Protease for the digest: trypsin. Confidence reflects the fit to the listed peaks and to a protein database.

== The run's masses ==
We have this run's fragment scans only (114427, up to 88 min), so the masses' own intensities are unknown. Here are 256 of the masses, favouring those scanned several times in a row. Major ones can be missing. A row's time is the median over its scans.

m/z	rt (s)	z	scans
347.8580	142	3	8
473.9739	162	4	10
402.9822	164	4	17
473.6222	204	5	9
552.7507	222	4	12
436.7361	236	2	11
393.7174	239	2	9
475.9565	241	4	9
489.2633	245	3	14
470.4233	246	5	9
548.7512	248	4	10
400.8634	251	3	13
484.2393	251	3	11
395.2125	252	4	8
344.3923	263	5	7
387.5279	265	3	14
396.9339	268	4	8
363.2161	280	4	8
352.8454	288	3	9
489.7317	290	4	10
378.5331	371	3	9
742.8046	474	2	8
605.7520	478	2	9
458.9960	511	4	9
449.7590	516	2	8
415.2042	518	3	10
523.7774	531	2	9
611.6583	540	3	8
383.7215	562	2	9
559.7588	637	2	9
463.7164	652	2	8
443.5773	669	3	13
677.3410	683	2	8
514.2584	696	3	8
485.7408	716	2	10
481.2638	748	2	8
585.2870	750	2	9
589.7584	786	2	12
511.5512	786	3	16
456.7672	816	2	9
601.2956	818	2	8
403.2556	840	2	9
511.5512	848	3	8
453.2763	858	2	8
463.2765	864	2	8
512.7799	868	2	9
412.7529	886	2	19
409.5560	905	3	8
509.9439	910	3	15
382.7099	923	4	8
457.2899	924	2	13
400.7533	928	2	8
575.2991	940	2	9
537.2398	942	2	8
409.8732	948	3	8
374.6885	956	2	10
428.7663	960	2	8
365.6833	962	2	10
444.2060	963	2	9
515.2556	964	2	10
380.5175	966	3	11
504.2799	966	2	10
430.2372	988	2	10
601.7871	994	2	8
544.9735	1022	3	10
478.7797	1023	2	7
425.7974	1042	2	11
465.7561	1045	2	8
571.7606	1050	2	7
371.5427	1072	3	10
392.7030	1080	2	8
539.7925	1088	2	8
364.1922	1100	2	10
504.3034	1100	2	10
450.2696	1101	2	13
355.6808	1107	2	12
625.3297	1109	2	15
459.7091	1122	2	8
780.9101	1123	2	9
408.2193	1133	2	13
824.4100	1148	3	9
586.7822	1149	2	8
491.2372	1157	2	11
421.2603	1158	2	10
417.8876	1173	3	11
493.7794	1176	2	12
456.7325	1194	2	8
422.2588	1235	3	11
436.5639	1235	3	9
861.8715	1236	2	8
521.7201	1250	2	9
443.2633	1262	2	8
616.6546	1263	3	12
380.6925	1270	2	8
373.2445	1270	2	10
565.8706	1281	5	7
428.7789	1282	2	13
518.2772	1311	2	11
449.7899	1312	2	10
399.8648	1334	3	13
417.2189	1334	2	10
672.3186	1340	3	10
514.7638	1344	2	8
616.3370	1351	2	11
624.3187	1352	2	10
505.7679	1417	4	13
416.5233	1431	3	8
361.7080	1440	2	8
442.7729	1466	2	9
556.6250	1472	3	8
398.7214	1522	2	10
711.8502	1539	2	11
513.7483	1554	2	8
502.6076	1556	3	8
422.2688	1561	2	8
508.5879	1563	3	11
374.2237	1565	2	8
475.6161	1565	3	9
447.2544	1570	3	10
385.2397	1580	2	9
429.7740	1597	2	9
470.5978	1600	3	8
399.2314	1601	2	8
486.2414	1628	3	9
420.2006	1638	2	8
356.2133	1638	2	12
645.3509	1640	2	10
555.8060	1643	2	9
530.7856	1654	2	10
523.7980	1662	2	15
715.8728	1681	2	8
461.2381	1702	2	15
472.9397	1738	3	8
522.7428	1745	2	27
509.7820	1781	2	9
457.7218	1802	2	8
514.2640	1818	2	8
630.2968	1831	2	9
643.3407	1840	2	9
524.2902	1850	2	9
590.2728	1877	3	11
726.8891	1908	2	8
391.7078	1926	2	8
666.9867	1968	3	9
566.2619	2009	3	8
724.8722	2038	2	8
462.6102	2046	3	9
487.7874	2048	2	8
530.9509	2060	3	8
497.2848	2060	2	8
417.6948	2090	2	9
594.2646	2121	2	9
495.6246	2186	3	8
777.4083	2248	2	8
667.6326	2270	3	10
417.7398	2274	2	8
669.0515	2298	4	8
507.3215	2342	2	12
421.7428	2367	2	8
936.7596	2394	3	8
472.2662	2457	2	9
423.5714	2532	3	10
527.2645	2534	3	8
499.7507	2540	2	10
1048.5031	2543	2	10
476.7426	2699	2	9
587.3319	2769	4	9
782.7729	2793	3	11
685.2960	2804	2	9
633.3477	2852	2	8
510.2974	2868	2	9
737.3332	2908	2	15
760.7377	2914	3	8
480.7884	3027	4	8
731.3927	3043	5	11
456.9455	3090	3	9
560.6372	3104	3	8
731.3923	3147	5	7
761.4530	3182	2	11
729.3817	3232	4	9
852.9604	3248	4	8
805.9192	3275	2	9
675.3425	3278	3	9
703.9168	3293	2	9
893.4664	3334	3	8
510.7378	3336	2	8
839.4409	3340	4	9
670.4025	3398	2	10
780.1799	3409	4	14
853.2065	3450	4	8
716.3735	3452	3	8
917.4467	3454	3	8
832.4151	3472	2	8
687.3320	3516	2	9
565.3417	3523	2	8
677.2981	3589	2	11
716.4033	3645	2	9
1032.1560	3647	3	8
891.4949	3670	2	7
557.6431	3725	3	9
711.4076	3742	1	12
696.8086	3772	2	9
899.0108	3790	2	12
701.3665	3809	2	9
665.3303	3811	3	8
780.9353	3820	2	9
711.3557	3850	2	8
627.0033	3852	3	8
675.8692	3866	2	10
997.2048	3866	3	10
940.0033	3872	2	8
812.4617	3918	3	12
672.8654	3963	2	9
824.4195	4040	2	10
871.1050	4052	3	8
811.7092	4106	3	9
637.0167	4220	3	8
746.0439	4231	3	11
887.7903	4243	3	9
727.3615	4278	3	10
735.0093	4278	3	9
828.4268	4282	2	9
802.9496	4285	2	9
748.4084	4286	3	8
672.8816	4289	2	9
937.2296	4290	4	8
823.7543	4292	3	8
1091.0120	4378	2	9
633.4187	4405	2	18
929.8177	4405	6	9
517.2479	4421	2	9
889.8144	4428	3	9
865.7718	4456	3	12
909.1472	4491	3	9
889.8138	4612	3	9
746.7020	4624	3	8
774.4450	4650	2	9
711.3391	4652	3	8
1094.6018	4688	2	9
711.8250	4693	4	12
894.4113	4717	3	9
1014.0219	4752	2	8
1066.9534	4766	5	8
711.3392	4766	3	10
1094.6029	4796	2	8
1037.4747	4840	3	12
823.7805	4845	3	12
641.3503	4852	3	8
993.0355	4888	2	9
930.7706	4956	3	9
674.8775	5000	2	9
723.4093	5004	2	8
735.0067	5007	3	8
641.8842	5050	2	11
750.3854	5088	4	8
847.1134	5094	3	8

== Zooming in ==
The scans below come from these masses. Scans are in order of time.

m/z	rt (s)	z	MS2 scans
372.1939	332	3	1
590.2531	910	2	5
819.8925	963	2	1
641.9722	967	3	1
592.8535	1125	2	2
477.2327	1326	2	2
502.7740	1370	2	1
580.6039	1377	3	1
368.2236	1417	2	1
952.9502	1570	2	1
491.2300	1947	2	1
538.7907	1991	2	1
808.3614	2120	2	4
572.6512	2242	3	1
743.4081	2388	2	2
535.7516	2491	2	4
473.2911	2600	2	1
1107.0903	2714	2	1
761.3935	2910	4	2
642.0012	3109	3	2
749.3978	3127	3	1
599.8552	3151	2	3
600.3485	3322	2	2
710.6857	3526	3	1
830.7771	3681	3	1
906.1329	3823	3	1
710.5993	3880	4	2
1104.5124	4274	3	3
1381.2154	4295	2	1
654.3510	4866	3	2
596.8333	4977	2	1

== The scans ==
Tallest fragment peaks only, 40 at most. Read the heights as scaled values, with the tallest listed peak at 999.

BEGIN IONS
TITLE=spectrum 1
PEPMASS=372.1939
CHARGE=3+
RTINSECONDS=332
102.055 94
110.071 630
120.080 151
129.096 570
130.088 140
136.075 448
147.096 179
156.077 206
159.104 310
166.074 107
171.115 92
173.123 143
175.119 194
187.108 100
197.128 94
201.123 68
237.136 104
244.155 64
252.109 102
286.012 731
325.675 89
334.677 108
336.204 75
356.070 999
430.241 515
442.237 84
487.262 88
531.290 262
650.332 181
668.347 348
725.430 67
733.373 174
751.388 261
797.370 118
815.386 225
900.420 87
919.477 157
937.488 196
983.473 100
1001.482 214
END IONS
Sequences that fit:
1) LSVM[+15.9949]HTPSAR	very high
Marked peaks:
175.119 y1
430.241 y4
531.290 y5
668.347 y6
334.677 y6^2
815.386 y7
1001.482 y9
201.123 b2
650.332 y6-H2O
325.675 y6-H2O^2
751.388 y7-CH4SO
797.370 y7-H2O
937.488 y9-CH4SO
983.473 y9-H2O
110.071 imm(H)

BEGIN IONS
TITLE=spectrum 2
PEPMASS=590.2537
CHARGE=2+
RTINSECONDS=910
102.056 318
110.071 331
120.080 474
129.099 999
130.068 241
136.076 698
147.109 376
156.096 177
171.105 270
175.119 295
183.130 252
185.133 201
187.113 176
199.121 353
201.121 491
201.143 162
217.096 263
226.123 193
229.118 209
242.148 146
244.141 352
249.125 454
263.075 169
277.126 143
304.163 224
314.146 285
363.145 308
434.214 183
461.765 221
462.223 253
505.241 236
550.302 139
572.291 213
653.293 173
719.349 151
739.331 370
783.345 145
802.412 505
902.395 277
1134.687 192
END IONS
Sequences that fit:
1) M[+15.9949]DDPTVGWDK	low
Marked peaks:
505.241 y4
802.412 y7

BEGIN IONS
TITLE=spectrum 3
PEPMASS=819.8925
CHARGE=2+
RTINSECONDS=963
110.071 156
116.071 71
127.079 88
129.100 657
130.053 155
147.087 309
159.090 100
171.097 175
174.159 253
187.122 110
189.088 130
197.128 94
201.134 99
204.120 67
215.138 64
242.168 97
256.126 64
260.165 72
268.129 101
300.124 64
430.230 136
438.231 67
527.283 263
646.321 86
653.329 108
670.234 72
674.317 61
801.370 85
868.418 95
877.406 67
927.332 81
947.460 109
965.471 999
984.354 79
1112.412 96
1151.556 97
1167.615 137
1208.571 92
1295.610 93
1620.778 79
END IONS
Sequences that fit:
1) ITESGWPSQGQTYGK	very high
Marked peaks:
653.329 y6
868.418 y8
965.471 y9
1151.556 y10
1208.571 y11
1295.610 y12
215.138 b2
674.317 b6
947.460 y9-H2O
197.128 b2-H2O
646.321 a6
159.090 imm(W)

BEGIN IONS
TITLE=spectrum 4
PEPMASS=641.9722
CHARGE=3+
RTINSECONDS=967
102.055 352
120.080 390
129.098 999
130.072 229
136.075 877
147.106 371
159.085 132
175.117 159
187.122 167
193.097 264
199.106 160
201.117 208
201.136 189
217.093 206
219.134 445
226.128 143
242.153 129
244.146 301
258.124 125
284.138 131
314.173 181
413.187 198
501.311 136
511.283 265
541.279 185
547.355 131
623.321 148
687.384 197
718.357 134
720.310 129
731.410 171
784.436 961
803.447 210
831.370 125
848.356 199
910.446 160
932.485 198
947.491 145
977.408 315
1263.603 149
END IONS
Sequences that fit:
1) YGHFTNQEYPWEKPK	high
Marked peaks:
501.311 y4
687.384 y5
784.436 y6
947.491 y7
720.310 b6
848.356 b7
977.408 b8
242.153 y4-H2O^2
193.097 a2
541.279 PWEK internal
102.055 imm(E)
120.080 imm(F)
136.075 imm(Y)

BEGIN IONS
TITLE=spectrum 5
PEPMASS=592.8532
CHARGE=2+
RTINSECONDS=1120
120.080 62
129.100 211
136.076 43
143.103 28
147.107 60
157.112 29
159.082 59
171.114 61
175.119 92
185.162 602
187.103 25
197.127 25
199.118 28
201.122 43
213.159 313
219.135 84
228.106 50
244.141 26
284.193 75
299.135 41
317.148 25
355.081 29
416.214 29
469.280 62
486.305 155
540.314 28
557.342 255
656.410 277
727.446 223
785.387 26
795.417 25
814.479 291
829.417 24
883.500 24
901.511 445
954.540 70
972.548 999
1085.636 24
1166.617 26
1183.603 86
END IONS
Sequences that fit:
1) VIASSAVAPTLR	very high
Marked peaks:
175.119 y1
486.305 y4
557.342 y5
656.410 y6
727.446 y7
814.479 y8
901.511 y9
972.548 y10
1085.636 y11
213.159 b2
469.280 y4-NH3
540.314 y5-NH3
883.500 y9-H2O
954.540 y10-H2O
185.162 a2
171.114 AV internal
317.148 ASSA internal

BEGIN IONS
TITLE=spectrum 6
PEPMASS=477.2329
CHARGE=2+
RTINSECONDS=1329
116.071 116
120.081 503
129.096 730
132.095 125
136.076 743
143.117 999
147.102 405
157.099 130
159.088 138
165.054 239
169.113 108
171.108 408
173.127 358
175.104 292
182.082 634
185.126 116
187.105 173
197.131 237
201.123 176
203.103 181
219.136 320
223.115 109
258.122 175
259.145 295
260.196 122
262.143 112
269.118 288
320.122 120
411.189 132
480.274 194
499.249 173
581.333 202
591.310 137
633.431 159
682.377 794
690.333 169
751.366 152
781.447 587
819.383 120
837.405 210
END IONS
Sequences that fit:
1) ALQDAVSSY	moderate
Marked peaks:
182.082 y1
269.118 y2
185.126 b2
499.249 b5
411.189 b4-NH3
136.076 imm(Y)

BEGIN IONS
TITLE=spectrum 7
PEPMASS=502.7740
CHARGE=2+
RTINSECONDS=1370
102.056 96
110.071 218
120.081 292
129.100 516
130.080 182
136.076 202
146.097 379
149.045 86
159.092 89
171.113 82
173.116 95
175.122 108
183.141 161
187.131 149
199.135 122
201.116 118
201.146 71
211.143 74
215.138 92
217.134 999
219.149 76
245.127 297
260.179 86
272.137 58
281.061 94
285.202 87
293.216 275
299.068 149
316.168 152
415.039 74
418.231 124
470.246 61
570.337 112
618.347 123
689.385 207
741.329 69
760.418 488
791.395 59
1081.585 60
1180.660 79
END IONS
Sequences that fit:
1) [+26.0157]-AFAATVAEAK	very low
Marked peaks:
418.231 y4
618.347 y6
689.385 y7
760.418 y8
245.127 b2
316.168 b3
470.246 b5-H2O
217.134 a2
102.056 imm(E)
120.081 imm(F)

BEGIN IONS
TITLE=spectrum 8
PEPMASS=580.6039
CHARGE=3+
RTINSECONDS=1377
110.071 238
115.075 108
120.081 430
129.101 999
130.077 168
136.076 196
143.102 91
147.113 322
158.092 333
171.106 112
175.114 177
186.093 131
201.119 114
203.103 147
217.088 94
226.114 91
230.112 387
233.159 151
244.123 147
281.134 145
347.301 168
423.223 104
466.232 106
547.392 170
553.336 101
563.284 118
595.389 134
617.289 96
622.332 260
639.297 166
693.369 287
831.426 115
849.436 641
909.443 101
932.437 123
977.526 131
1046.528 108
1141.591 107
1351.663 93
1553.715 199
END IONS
Sequences that fit:
1) NASDNEMKPLTDFEK as its M+1 isotope	very high
Marked peaks:
147.113 y1
423.223 y3
639.297 y5
849.436 y7
977.526 y8
1351.663 y11
1553.715 y13
129.101 y1-H2O
831.426 y7-H2O
158.092 a2
120.081 imm(F)

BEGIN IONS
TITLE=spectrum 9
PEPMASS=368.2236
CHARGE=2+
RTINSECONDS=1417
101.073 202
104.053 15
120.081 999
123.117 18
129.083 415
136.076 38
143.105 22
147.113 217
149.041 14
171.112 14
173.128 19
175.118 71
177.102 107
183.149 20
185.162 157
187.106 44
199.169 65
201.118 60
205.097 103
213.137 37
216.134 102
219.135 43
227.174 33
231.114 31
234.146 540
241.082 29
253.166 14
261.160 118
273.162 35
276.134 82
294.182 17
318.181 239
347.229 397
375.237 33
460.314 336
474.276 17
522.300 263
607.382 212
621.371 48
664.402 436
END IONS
Sequences that fit:
1) AGFLLSK	very high
Marked peaks:
147.113 y1
234.146 y2
347.229 y3
460.314 y4
607.382 y5
664.402 y6
276.134 b3
216.134 y2-H2O
177.102 GF-CO internal
205.097 GF internal
227.174 LL internal
261.160 FL internal
318.181 GFL internal
120.081 imm(F)

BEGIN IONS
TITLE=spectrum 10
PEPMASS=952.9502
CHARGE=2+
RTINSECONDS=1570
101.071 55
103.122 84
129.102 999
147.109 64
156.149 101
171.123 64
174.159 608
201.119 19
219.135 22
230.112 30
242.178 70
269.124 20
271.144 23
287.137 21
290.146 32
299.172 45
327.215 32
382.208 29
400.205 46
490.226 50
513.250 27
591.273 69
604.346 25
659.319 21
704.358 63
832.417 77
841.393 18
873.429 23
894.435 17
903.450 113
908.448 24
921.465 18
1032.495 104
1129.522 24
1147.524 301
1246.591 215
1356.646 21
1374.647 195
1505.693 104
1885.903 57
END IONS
Sequences that fit:
1) LGQTMQVDEAQLTAEDR	very high
Marked peaks:
290.146 y2
490.226 y4
591.273 y5
704.358 y6
832.417 y7
903.450 y8
1032.495 y9
1147.524 y10
1246.591 y11
1374.647 y12
1505.693 y13
299.172 b3
659.319 b6
1129.522 y10-H2O
1356.646 y12-H2O
382.208 b4-H2O
513.250 b5-H2O
269.124 GQT-H2O internal
287.137 GQT internal
101.071 imm(Q)

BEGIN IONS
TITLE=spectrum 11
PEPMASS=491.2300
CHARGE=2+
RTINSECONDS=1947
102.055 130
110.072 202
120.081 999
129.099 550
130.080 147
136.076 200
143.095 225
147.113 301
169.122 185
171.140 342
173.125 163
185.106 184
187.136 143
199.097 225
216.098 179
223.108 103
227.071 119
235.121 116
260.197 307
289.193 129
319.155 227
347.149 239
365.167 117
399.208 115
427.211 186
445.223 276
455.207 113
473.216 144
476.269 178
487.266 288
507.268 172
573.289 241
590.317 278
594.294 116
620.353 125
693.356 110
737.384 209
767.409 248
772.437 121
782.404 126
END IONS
Sequences that fit:
1) EDFNTDLK	very high
Marked peaks:
147.113 y1
260.197 y2
476.269 y4
590.317 y5
737.384 y6
573.289 y5-NH3
102.055 a1
120.081 imm(F)

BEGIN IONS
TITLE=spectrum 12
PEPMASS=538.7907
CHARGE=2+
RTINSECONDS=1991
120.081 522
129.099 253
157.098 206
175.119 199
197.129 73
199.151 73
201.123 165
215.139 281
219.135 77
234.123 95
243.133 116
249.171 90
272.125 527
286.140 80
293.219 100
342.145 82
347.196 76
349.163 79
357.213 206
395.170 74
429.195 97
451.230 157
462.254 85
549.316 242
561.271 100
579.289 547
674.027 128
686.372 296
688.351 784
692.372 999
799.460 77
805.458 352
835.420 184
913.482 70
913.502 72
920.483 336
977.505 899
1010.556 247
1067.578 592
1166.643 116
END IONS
Sequences that fit:
1) VGDIIQFER	very high
Marked peaks:
175.119 y1
451.230 y3
579.289 y4
692.372 y5
805.458 y6
920.483 y7
977.505 y8
157.098 b2
272.125 b3
286.140 GDI internal
120.081 imm(F)

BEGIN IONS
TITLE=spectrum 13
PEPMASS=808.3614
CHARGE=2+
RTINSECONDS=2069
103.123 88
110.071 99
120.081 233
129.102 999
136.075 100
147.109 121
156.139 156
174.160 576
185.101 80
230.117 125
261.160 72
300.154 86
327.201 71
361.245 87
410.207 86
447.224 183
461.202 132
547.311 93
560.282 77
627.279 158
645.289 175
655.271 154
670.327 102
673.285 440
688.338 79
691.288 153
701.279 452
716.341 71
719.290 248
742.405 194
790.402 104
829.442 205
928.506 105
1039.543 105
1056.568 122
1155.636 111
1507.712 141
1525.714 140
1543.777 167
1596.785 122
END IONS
Sequences that fit:
1) KEEEGDKFDAM[+15.9949]GNK as its M+2 isotope	low
Marked peaks:
261.160 y2
129.102 y1-H2O
120.081 imm(F)

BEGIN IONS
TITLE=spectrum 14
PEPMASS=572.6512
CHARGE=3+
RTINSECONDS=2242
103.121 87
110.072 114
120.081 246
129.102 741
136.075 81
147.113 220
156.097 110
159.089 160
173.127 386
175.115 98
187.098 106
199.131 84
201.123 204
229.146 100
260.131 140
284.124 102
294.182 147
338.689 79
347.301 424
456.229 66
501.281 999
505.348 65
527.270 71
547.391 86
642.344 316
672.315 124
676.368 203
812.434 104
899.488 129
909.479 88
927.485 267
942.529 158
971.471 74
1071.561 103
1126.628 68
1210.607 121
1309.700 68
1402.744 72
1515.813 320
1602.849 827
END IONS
Sequences that fit:
1) ISLDRPTGSLPGEVFK	high
Marked peaks:
147.113 y1
294.182 y2
676.368 y6
338.689 y6^2
1402.744 y13
1515.813 y14
1602.849 y15
201.123 b2
927.485 b9
129.102 y1-H2O
909.479 b9-H2O
173.127 a2
284.124 PGE internal
120.081 imm(F)

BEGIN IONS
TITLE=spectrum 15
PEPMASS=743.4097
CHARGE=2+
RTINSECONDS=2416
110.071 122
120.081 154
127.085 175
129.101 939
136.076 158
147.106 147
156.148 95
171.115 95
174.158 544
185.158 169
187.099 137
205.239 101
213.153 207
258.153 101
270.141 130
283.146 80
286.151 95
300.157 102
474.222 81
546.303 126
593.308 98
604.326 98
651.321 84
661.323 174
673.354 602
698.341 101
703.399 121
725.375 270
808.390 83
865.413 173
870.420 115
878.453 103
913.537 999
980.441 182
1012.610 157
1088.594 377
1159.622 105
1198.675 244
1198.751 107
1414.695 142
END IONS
Sequences that fit:
1) SSIGEVPIVQSELK	high
Marked peaks:
604.326 y5
703.399 y6
913.537 y8
1012.610 y9
1198.675 y11
474.222 b5
300.157 IGE internal

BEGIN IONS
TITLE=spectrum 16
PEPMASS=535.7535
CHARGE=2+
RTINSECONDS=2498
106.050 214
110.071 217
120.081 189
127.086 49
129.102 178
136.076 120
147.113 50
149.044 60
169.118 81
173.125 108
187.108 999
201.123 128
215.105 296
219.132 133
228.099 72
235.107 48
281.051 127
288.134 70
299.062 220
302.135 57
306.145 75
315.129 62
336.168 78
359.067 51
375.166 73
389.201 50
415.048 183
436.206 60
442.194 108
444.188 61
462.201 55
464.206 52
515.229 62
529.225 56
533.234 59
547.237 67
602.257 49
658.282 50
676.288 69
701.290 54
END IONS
Sequences that fit:
1) DVSSASFASLS	very high
Marked peaks:
106.050 y1
219.132 y2
215.105 b2
302.135 b3
547.237 b6
201.123 y2-H2O
442.194 b5-H2O
529.225 b6-H2O
187.108 a2
235.107 SF internal
288.134 ASF-H2O internal
306.145 ASF internal
120.081 imm(F)

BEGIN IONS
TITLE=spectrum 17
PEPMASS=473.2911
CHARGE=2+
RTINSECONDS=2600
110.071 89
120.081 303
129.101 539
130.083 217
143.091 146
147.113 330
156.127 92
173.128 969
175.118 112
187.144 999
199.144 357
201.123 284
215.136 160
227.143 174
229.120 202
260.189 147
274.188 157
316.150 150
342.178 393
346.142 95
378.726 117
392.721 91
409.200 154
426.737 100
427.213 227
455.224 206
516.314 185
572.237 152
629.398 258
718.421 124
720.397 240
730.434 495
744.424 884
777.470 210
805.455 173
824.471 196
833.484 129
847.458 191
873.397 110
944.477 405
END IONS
Sequences that fit: unknown

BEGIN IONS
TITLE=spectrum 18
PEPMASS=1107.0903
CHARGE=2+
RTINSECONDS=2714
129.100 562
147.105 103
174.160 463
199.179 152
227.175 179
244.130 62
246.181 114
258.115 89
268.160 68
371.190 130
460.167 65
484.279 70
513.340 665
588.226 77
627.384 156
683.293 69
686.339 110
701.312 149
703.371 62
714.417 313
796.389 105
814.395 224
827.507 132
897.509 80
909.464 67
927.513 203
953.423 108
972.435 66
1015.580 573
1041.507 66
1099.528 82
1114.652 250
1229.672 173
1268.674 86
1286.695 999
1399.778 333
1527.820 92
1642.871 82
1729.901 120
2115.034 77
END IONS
Sequences that fit:
1) ILAGESDQLGDVSTLSNPGIVK	very high
Marked peaks:
246.181 y2
513.340 y5
627.384 y6
714.417 y7
827.507 y8
1015.580 y10
1114.652 y11
1229.672 y12
1286.695 y13
1399.778 y14
1527.820 y15
1642.871 y16
1729.901 y17
227.175 b2
484.279 b5
686.339 b7
814.395 b8
1099.528 b11
1268.674 y13-H2O
796.389 b8-H2O
909.464 b9-H2O
199.179 a2
371.190 LAGE internal
460.167 ESDQ internal

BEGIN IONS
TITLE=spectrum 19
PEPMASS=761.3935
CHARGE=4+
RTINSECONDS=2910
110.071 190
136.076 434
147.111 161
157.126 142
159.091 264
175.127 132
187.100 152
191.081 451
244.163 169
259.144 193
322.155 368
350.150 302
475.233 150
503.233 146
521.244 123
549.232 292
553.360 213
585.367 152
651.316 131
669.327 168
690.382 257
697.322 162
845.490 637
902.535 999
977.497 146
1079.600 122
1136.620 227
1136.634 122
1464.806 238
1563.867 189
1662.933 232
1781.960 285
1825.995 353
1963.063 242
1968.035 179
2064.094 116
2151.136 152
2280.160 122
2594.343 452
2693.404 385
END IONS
Sequences that fit:
1) YWVSNLESTHYVVGSAIGPHPYPTLVR	very high
Marked peaks:
585.367 y5
845.490 y7
1079.600 y9
1136.620 y10
1464.806 y14
1563.867 y15
1662.933 y16
1825.995 y17
1963.063 y18
2064.094 y19
2151.136 y20
2280.160 y21
2594.343 y24
2693.404 y25
350.150 b2
322.155 a2
110.071 imm(H)
136.076 imm(Y)
159.091 imm(W)

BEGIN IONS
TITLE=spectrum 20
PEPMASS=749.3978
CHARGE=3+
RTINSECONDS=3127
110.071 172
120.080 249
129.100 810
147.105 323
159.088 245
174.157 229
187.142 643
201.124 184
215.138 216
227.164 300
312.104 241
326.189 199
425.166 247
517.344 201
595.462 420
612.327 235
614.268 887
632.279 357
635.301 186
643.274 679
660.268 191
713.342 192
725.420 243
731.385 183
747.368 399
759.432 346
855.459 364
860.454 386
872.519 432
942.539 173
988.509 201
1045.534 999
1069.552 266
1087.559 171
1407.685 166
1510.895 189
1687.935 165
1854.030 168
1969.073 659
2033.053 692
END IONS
Sequences that fit:
1) SAKPVELTSSSIGQLDGWLEK as its M+1 isotope	high
Marked peaks:
747.368 y6
860.454 y7
988.509 y8
1045.534 y9
725.420 b7
1087.559 b11
1069.552 b11-H2O

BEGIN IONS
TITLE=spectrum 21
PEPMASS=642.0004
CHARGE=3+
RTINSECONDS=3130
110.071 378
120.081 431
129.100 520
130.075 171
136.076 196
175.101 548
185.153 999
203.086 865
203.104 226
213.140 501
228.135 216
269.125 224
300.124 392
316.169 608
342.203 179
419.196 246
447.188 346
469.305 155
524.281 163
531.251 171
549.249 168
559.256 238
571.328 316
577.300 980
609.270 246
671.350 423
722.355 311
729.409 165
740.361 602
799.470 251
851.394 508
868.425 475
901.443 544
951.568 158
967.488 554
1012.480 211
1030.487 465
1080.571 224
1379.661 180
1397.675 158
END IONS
Sequences that fit:
1) VIEIAPGNVETEFSYVR as its M+1 isotope	high
Marked peaks:
524.281 y4
671.350 y5
901.443 y7
1030.487 y8
1397.675 y12
342.203 b3
1012.480 y8-H2O
1379.661 y12-H2O
269.125 PGN internal
120.081 imm(F)
136.076 imm(Y)

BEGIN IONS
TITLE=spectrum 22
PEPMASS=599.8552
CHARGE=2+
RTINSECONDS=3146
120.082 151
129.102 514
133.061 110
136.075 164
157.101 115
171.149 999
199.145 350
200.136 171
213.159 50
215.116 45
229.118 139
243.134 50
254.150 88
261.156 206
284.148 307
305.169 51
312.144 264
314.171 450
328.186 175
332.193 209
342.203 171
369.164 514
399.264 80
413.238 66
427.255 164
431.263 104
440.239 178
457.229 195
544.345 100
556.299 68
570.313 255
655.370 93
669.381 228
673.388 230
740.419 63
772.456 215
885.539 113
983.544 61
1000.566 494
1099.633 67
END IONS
Sequences that fit:
1) VVDLVELVAKN	very high
Marked peaks:
133.061 y1
261.156 y2
332.193 y3
431.263 y4
544.345 y5
673.388 y6
772.456 y7
885.539 y8
1000.566 y9
1099.633 y10
199.145 b2
314.171 b3
427.255 b4
655.370 b6
983.544 y9-NH3
171.149 a2
213.159 LV internal
229.118 DL internal
243.134 EL internal
328.186 VDL internal
342.203 LVE internal
413.238 ELVA internal
457.229 DLVE internal

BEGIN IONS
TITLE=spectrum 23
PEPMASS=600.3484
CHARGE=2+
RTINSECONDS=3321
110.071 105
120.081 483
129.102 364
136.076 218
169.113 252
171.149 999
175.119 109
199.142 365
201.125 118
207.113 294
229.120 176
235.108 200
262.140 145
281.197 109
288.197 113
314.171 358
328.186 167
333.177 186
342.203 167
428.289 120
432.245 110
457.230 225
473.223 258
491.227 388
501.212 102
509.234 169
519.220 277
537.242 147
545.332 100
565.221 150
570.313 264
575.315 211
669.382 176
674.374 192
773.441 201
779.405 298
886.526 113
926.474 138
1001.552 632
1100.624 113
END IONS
Against scan 22, the neutral mass is about 0.99 Da heavier. The peaks in common include scan 22's b2 and b3. Moved by the same mass: scan 22's y2 to 262.140, y3 to 333.177, y4 to 432.245, y5 to 545.332, y6 to 674.374.
Sequences that fit:
1) VVDLVELVAKN[+0.9840]	very high
Marked peaks:
262.140 y2
333.177 y3
432.245 y4
545.332 y5
674.374 y6
773.441 y7
886.526 y8
1001.552 y9
1100.624 y10
199.142 b2
314.171 b3
171.149 a2
328.186 VDL internal
342.203 LVE internal
457.230 DLVE internal

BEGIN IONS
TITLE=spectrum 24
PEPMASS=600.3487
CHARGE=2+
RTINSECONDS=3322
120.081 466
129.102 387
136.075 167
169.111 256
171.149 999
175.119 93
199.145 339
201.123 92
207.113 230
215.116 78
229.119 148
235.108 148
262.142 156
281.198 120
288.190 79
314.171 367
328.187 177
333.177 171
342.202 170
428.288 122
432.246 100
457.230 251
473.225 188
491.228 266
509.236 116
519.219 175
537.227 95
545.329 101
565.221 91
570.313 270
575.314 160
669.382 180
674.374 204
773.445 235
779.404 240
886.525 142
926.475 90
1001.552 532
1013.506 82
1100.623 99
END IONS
The same precursor as scan 23 and at about the same time. Recurring here: that scan's y3, y4, y5, y6, y7, y8, y9 and y10.
Sequences that fit:
1) VVDLVELVAKN[+0.9840]	very high
Marked peaks:
262.142 y2
333.177 y3
432.246 y4
545.329 y5
674.374 y6
773.445 y7
886.525 y8
1001.552 y9
1100.623 y10
199.145 b2
314.171 b3
171.149 a2
201.123 DL-CO internal
229.119 DL internal
328.187 VDL internal
342.202 LVE internal
457.230 DLVE internal

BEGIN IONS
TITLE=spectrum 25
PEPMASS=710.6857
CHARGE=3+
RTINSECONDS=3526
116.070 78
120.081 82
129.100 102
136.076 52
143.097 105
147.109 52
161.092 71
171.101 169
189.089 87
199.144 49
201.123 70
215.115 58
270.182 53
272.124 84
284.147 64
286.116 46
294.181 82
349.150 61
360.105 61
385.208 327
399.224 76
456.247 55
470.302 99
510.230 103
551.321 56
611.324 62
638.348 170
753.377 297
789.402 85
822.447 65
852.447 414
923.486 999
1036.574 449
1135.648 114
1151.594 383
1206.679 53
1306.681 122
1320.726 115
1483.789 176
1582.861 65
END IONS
Sequences that fit:
1) STDDEVYNAVITALKN[+0.9840]GYR	high
Marked peaks:
510.230 y4
822.447 y7
923.486 y8
1036.574 y9
1135.648 y10
1206.679 y11
1320.726 y12
1483.789 y13
1582.861 y14
189.089 b2
161.092 a2
349.150 YNA internal
360.105 DDE internal
136.076 imm(Y)

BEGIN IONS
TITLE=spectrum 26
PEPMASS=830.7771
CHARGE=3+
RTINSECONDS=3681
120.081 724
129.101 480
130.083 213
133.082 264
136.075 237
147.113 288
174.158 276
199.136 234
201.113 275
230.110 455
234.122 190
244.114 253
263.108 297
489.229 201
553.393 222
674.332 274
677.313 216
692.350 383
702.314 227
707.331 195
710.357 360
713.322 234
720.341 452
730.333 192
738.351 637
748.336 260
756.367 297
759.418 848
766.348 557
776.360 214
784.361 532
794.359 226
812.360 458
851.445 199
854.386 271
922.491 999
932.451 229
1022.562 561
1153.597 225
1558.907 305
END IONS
Sequences that fit: unidentified

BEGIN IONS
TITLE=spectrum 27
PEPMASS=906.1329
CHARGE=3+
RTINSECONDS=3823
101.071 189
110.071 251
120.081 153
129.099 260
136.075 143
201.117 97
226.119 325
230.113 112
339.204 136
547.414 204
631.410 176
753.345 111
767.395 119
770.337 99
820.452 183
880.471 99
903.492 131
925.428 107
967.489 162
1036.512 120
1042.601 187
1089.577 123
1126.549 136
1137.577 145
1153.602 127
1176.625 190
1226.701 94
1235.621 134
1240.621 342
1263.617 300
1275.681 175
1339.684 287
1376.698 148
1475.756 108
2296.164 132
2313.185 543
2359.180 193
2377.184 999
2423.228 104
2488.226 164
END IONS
Sequences that fit:
1) LPQPDYANLNHLVSSVM[+15.9949]SGVTTSLR as its M+1 isotope	high
Marked peaks:
820.452 y8
967.489 y9
1153.602 y11
1240.621 y12
1339.684 y13
2377.184 y22
339.204 b3
1126.549 b10
1263.617 b11
1376.698 b12
1475.756 b13
903.492 y9-CH4SO
1176.625 y12-CH4SO
2313.185 y22-CH4SO
2359.180 y22-H2O
2488.226 y23-NH3
1235.621 a11
226.119 PQ internal
101.071 imm(Q)
110.071 imm(H)
136.075 imm(Y)

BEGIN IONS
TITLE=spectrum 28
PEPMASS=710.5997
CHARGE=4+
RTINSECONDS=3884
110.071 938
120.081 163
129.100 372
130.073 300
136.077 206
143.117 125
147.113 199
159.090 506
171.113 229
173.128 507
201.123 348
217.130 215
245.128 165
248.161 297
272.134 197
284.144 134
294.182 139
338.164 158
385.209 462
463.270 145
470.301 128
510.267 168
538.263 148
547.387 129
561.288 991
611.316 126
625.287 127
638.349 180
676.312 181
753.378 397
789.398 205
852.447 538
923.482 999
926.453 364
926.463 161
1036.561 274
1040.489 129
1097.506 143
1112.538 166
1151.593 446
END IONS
Sequences that fit:
1) LSIEAHPFWTGPLDYWHLDPSETK	high
Marked peaks:
147.113 y1
248.161 y2
561.288 y5
676.312 y6
789.398 y7
926.463 y8
1112.538 y9
201.123 b2
173.128 a2
245.128 PF internal
110.071 imm(H)
120.081 imm(F)
136.077 imm(Y)
159.090 imm(W)
Apparently also in the isolation window: LGVDIAVDSTGVFK [z=2] - b2 171.113, y2 294.182, b4 385.209, y6 638.349, y7 753.378, y8 852.447, y9 923.482, y10 1036.561, y11 1151.593

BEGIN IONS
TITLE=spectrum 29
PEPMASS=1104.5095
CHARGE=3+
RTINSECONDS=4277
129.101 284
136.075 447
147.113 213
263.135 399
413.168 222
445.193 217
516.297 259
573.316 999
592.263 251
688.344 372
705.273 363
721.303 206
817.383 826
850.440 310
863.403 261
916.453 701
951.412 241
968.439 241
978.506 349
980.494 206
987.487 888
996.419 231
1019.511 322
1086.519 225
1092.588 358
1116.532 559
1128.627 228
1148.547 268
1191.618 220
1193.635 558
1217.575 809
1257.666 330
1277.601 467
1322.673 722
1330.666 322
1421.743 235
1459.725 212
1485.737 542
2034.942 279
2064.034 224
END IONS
Sequences that fit:
1) LGLDETYAGVEEPEGEYELTEAVEDGPRPF	very high
Marked peaks:
263.135 y2
516.297 y4
573.316 y5
688.344 y6
817.383 y7
916.453 y8
987.487 y9
1116.532 y10
1217.575 y11
1330.666 y12
1459.725 y13
2034.942 y18
863.403 b8
1019.511 b10
1148.547 b11
1277.601 b12
413.168 EPEG internal
705.273 PEGEYE internal
136.075 imm(Y)

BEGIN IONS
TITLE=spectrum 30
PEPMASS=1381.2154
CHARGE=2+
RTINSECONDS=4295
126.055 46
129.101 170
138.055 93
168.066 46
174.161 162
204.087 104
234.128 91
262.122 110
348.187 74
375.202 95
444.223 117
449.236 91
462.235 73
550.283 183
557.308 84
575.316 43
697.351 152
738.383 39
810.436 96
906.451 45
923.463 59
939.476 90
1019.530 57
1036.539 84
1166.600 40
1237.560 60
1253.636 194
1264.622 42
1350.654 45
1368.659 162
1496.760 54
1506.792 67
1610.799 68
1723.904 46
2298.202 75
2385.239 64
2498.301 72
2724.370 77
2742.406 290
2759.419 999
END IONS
Sequences that fit:
1) NFLSLYGQLLNKN[+0.9840]SNIELFTTNSK as its M+2 isotope	high
Marked peaks:
348.187 y3
449.236 y4
550.283 y5
697.351 y6
810.436 y7
939.476 y8
1166.600 y10
1253.636 y11
1368.659 y12
1496.760 y13
1610.799 y14
1723.904 y15
2298.202 y20
2385.239 y21
2498.301 y22
262.122 b2
375.202 b3
462.235 b4
575.316 b5
738.383 b6
923.463 b8
1036.539 b9
1506.792 b13
129.101 y1-H2O
1350.654 y12-H2O
444.223 b4-H2O
557.308 b5-H2O
1019.530 b9-NH3
234.128 a2
2759.419 precursor

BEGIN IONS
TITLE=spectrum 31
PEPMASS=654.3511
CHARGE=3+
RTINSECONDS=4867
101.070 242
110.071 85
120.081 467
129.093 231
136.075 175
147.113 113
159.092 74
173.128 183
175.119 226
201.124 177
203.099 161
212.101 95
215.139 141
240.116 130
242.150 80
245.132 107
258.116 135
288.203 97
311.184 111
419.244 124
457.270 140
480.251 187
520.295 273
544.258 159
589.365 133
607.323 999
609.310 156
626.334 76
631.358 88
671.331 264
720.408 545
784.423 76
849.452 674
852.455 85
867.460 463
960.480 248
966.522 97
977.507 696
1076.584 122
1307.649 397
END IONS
Sequences that fit:
1) IGDGSLQLTVQEISTMIR	very high
Marked peaks:
175.119 y1
288.203 y2
419.244 y3
520.295 y4
607.323 y5
720.408 y6
849.452 y7
977.507 y8
1076.584 y9
671.331 b7
784.423 b8
960.480 y8-NH3
480.251 y8-H2O^2
867.460 b9-H2O
966.522 b10-H2O
173.128 SL-CO internal
201.124 SL internal
215.139 LT internal
242.150 LQ internal
245.132 MI internal
101.070 imm(Q)

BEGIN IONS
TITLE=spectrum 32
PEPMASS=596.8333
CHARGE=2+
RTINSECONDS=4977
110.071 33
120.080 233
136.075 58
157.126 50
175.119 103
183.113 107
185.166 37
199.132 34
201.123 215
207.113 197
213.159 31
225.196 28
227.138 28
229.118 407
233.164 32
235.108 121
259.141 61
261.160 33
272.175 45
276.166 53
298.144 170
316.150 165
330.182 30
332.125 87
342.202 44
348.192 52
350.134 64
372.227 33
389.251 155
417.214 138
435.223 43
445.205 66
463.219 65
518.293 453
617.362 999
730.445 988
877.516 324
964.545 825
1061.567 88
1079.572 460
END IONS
Sequences that fit:
1) LDSFLVEITR	very high
Marked peaks:
175.119 y1
276.166 y2
389.251 y3
518.293 y4
617.362 y5
730.445 y6
877.516 y7
964.545 y8
1079.572 y9
229.118 b2
316.150 b3
463.219 b4
259.141 y2-NH3
372.227 y3-NH3
1061.567 y9-H2O
298.144 b3-H2O
445.205 b4-H2O
201.123 a2
435.223 a4
185.166 LV-CO internal
207.113 SF-CO internal
213.159 LV internal
233.164 FL-CO internal
235.108 SF internal
261.160 FL internal
330.182 SFL-H2O internal
332.125 DSF-H2O internal
342.202 LVE internal
348.192 SFL internal
350.134 DSF internal
120.080 imm(F)

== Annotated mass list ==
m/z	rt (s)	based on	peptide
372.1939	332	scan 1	LSVM[+15.9949]HTPSAR
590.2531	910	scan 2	M[+15.9949]DDPTVGWDK (uncertain)
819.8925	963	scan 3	ITESGWPSQGQTYGK
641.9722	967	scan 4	YGHFTNQEYPWEKPK
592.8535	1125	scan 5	VIASSAVAPTLR
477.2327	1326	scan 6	ALQDAVSSY (uncertain)
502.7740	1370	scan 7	[+26.0157]-AFAATVAEAK (only a guess)
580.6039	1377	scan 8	NASDNEMKPLTDFEK as its M+1 isotope
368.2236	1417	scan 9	AGFLLSK
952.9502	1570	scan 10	LGQTMQVDEAQLTAEDR
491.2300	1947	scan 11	EDFNTDLK
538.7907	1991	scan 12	VGDIIQFER
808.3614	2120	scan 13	KEEEGDKFDAM[+15.9949]GNK as its M+2 isotope (uncertain)
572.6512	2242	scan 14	ISLDRPTGSLPGEVFK
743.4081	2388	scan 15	SSIGEVPIVQSELK
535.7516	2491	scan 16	DVSSASFASLS
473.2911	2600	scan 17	unknown
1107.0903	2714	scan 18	ILAGESDQLGDVSTLSNPGIVK
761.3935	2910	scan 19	YWVSNLESTHYVVGSAIGPHPYPTLVR
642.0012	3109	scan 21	VIEIAPGNVETEFSYVR as its M+1 isotope
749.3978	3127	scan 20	SAKPVELTSSSIGQLDGWLEK as its M+1 isotope
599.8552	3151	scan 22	VVDLVELVAKN
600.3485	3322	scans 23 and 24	VVDLVELVAKN[+0.9840]
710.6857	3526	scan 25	STDDEVYNAVITALKN[+0.9840]GYR
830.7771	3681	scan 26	unknown
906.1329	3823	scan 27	LPQPDYANLNHLVSSVM[+15.9949]SGVTTSLR as its M+1 isotope
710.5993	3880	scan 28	LSIEAHPFWTGPLDYWHLDPSETK
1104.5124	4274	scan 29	LGLDETYAGVEEPEGEYELTEAVEDGPRPF
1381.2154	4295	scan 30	NFLSLYGQLLNKN[+0.9840]SNIELFTTNSK as its M+2 isotope
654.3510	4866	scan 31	IGDGSLQLTVQEISTMIR
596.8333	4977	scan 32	LDSFLVEITR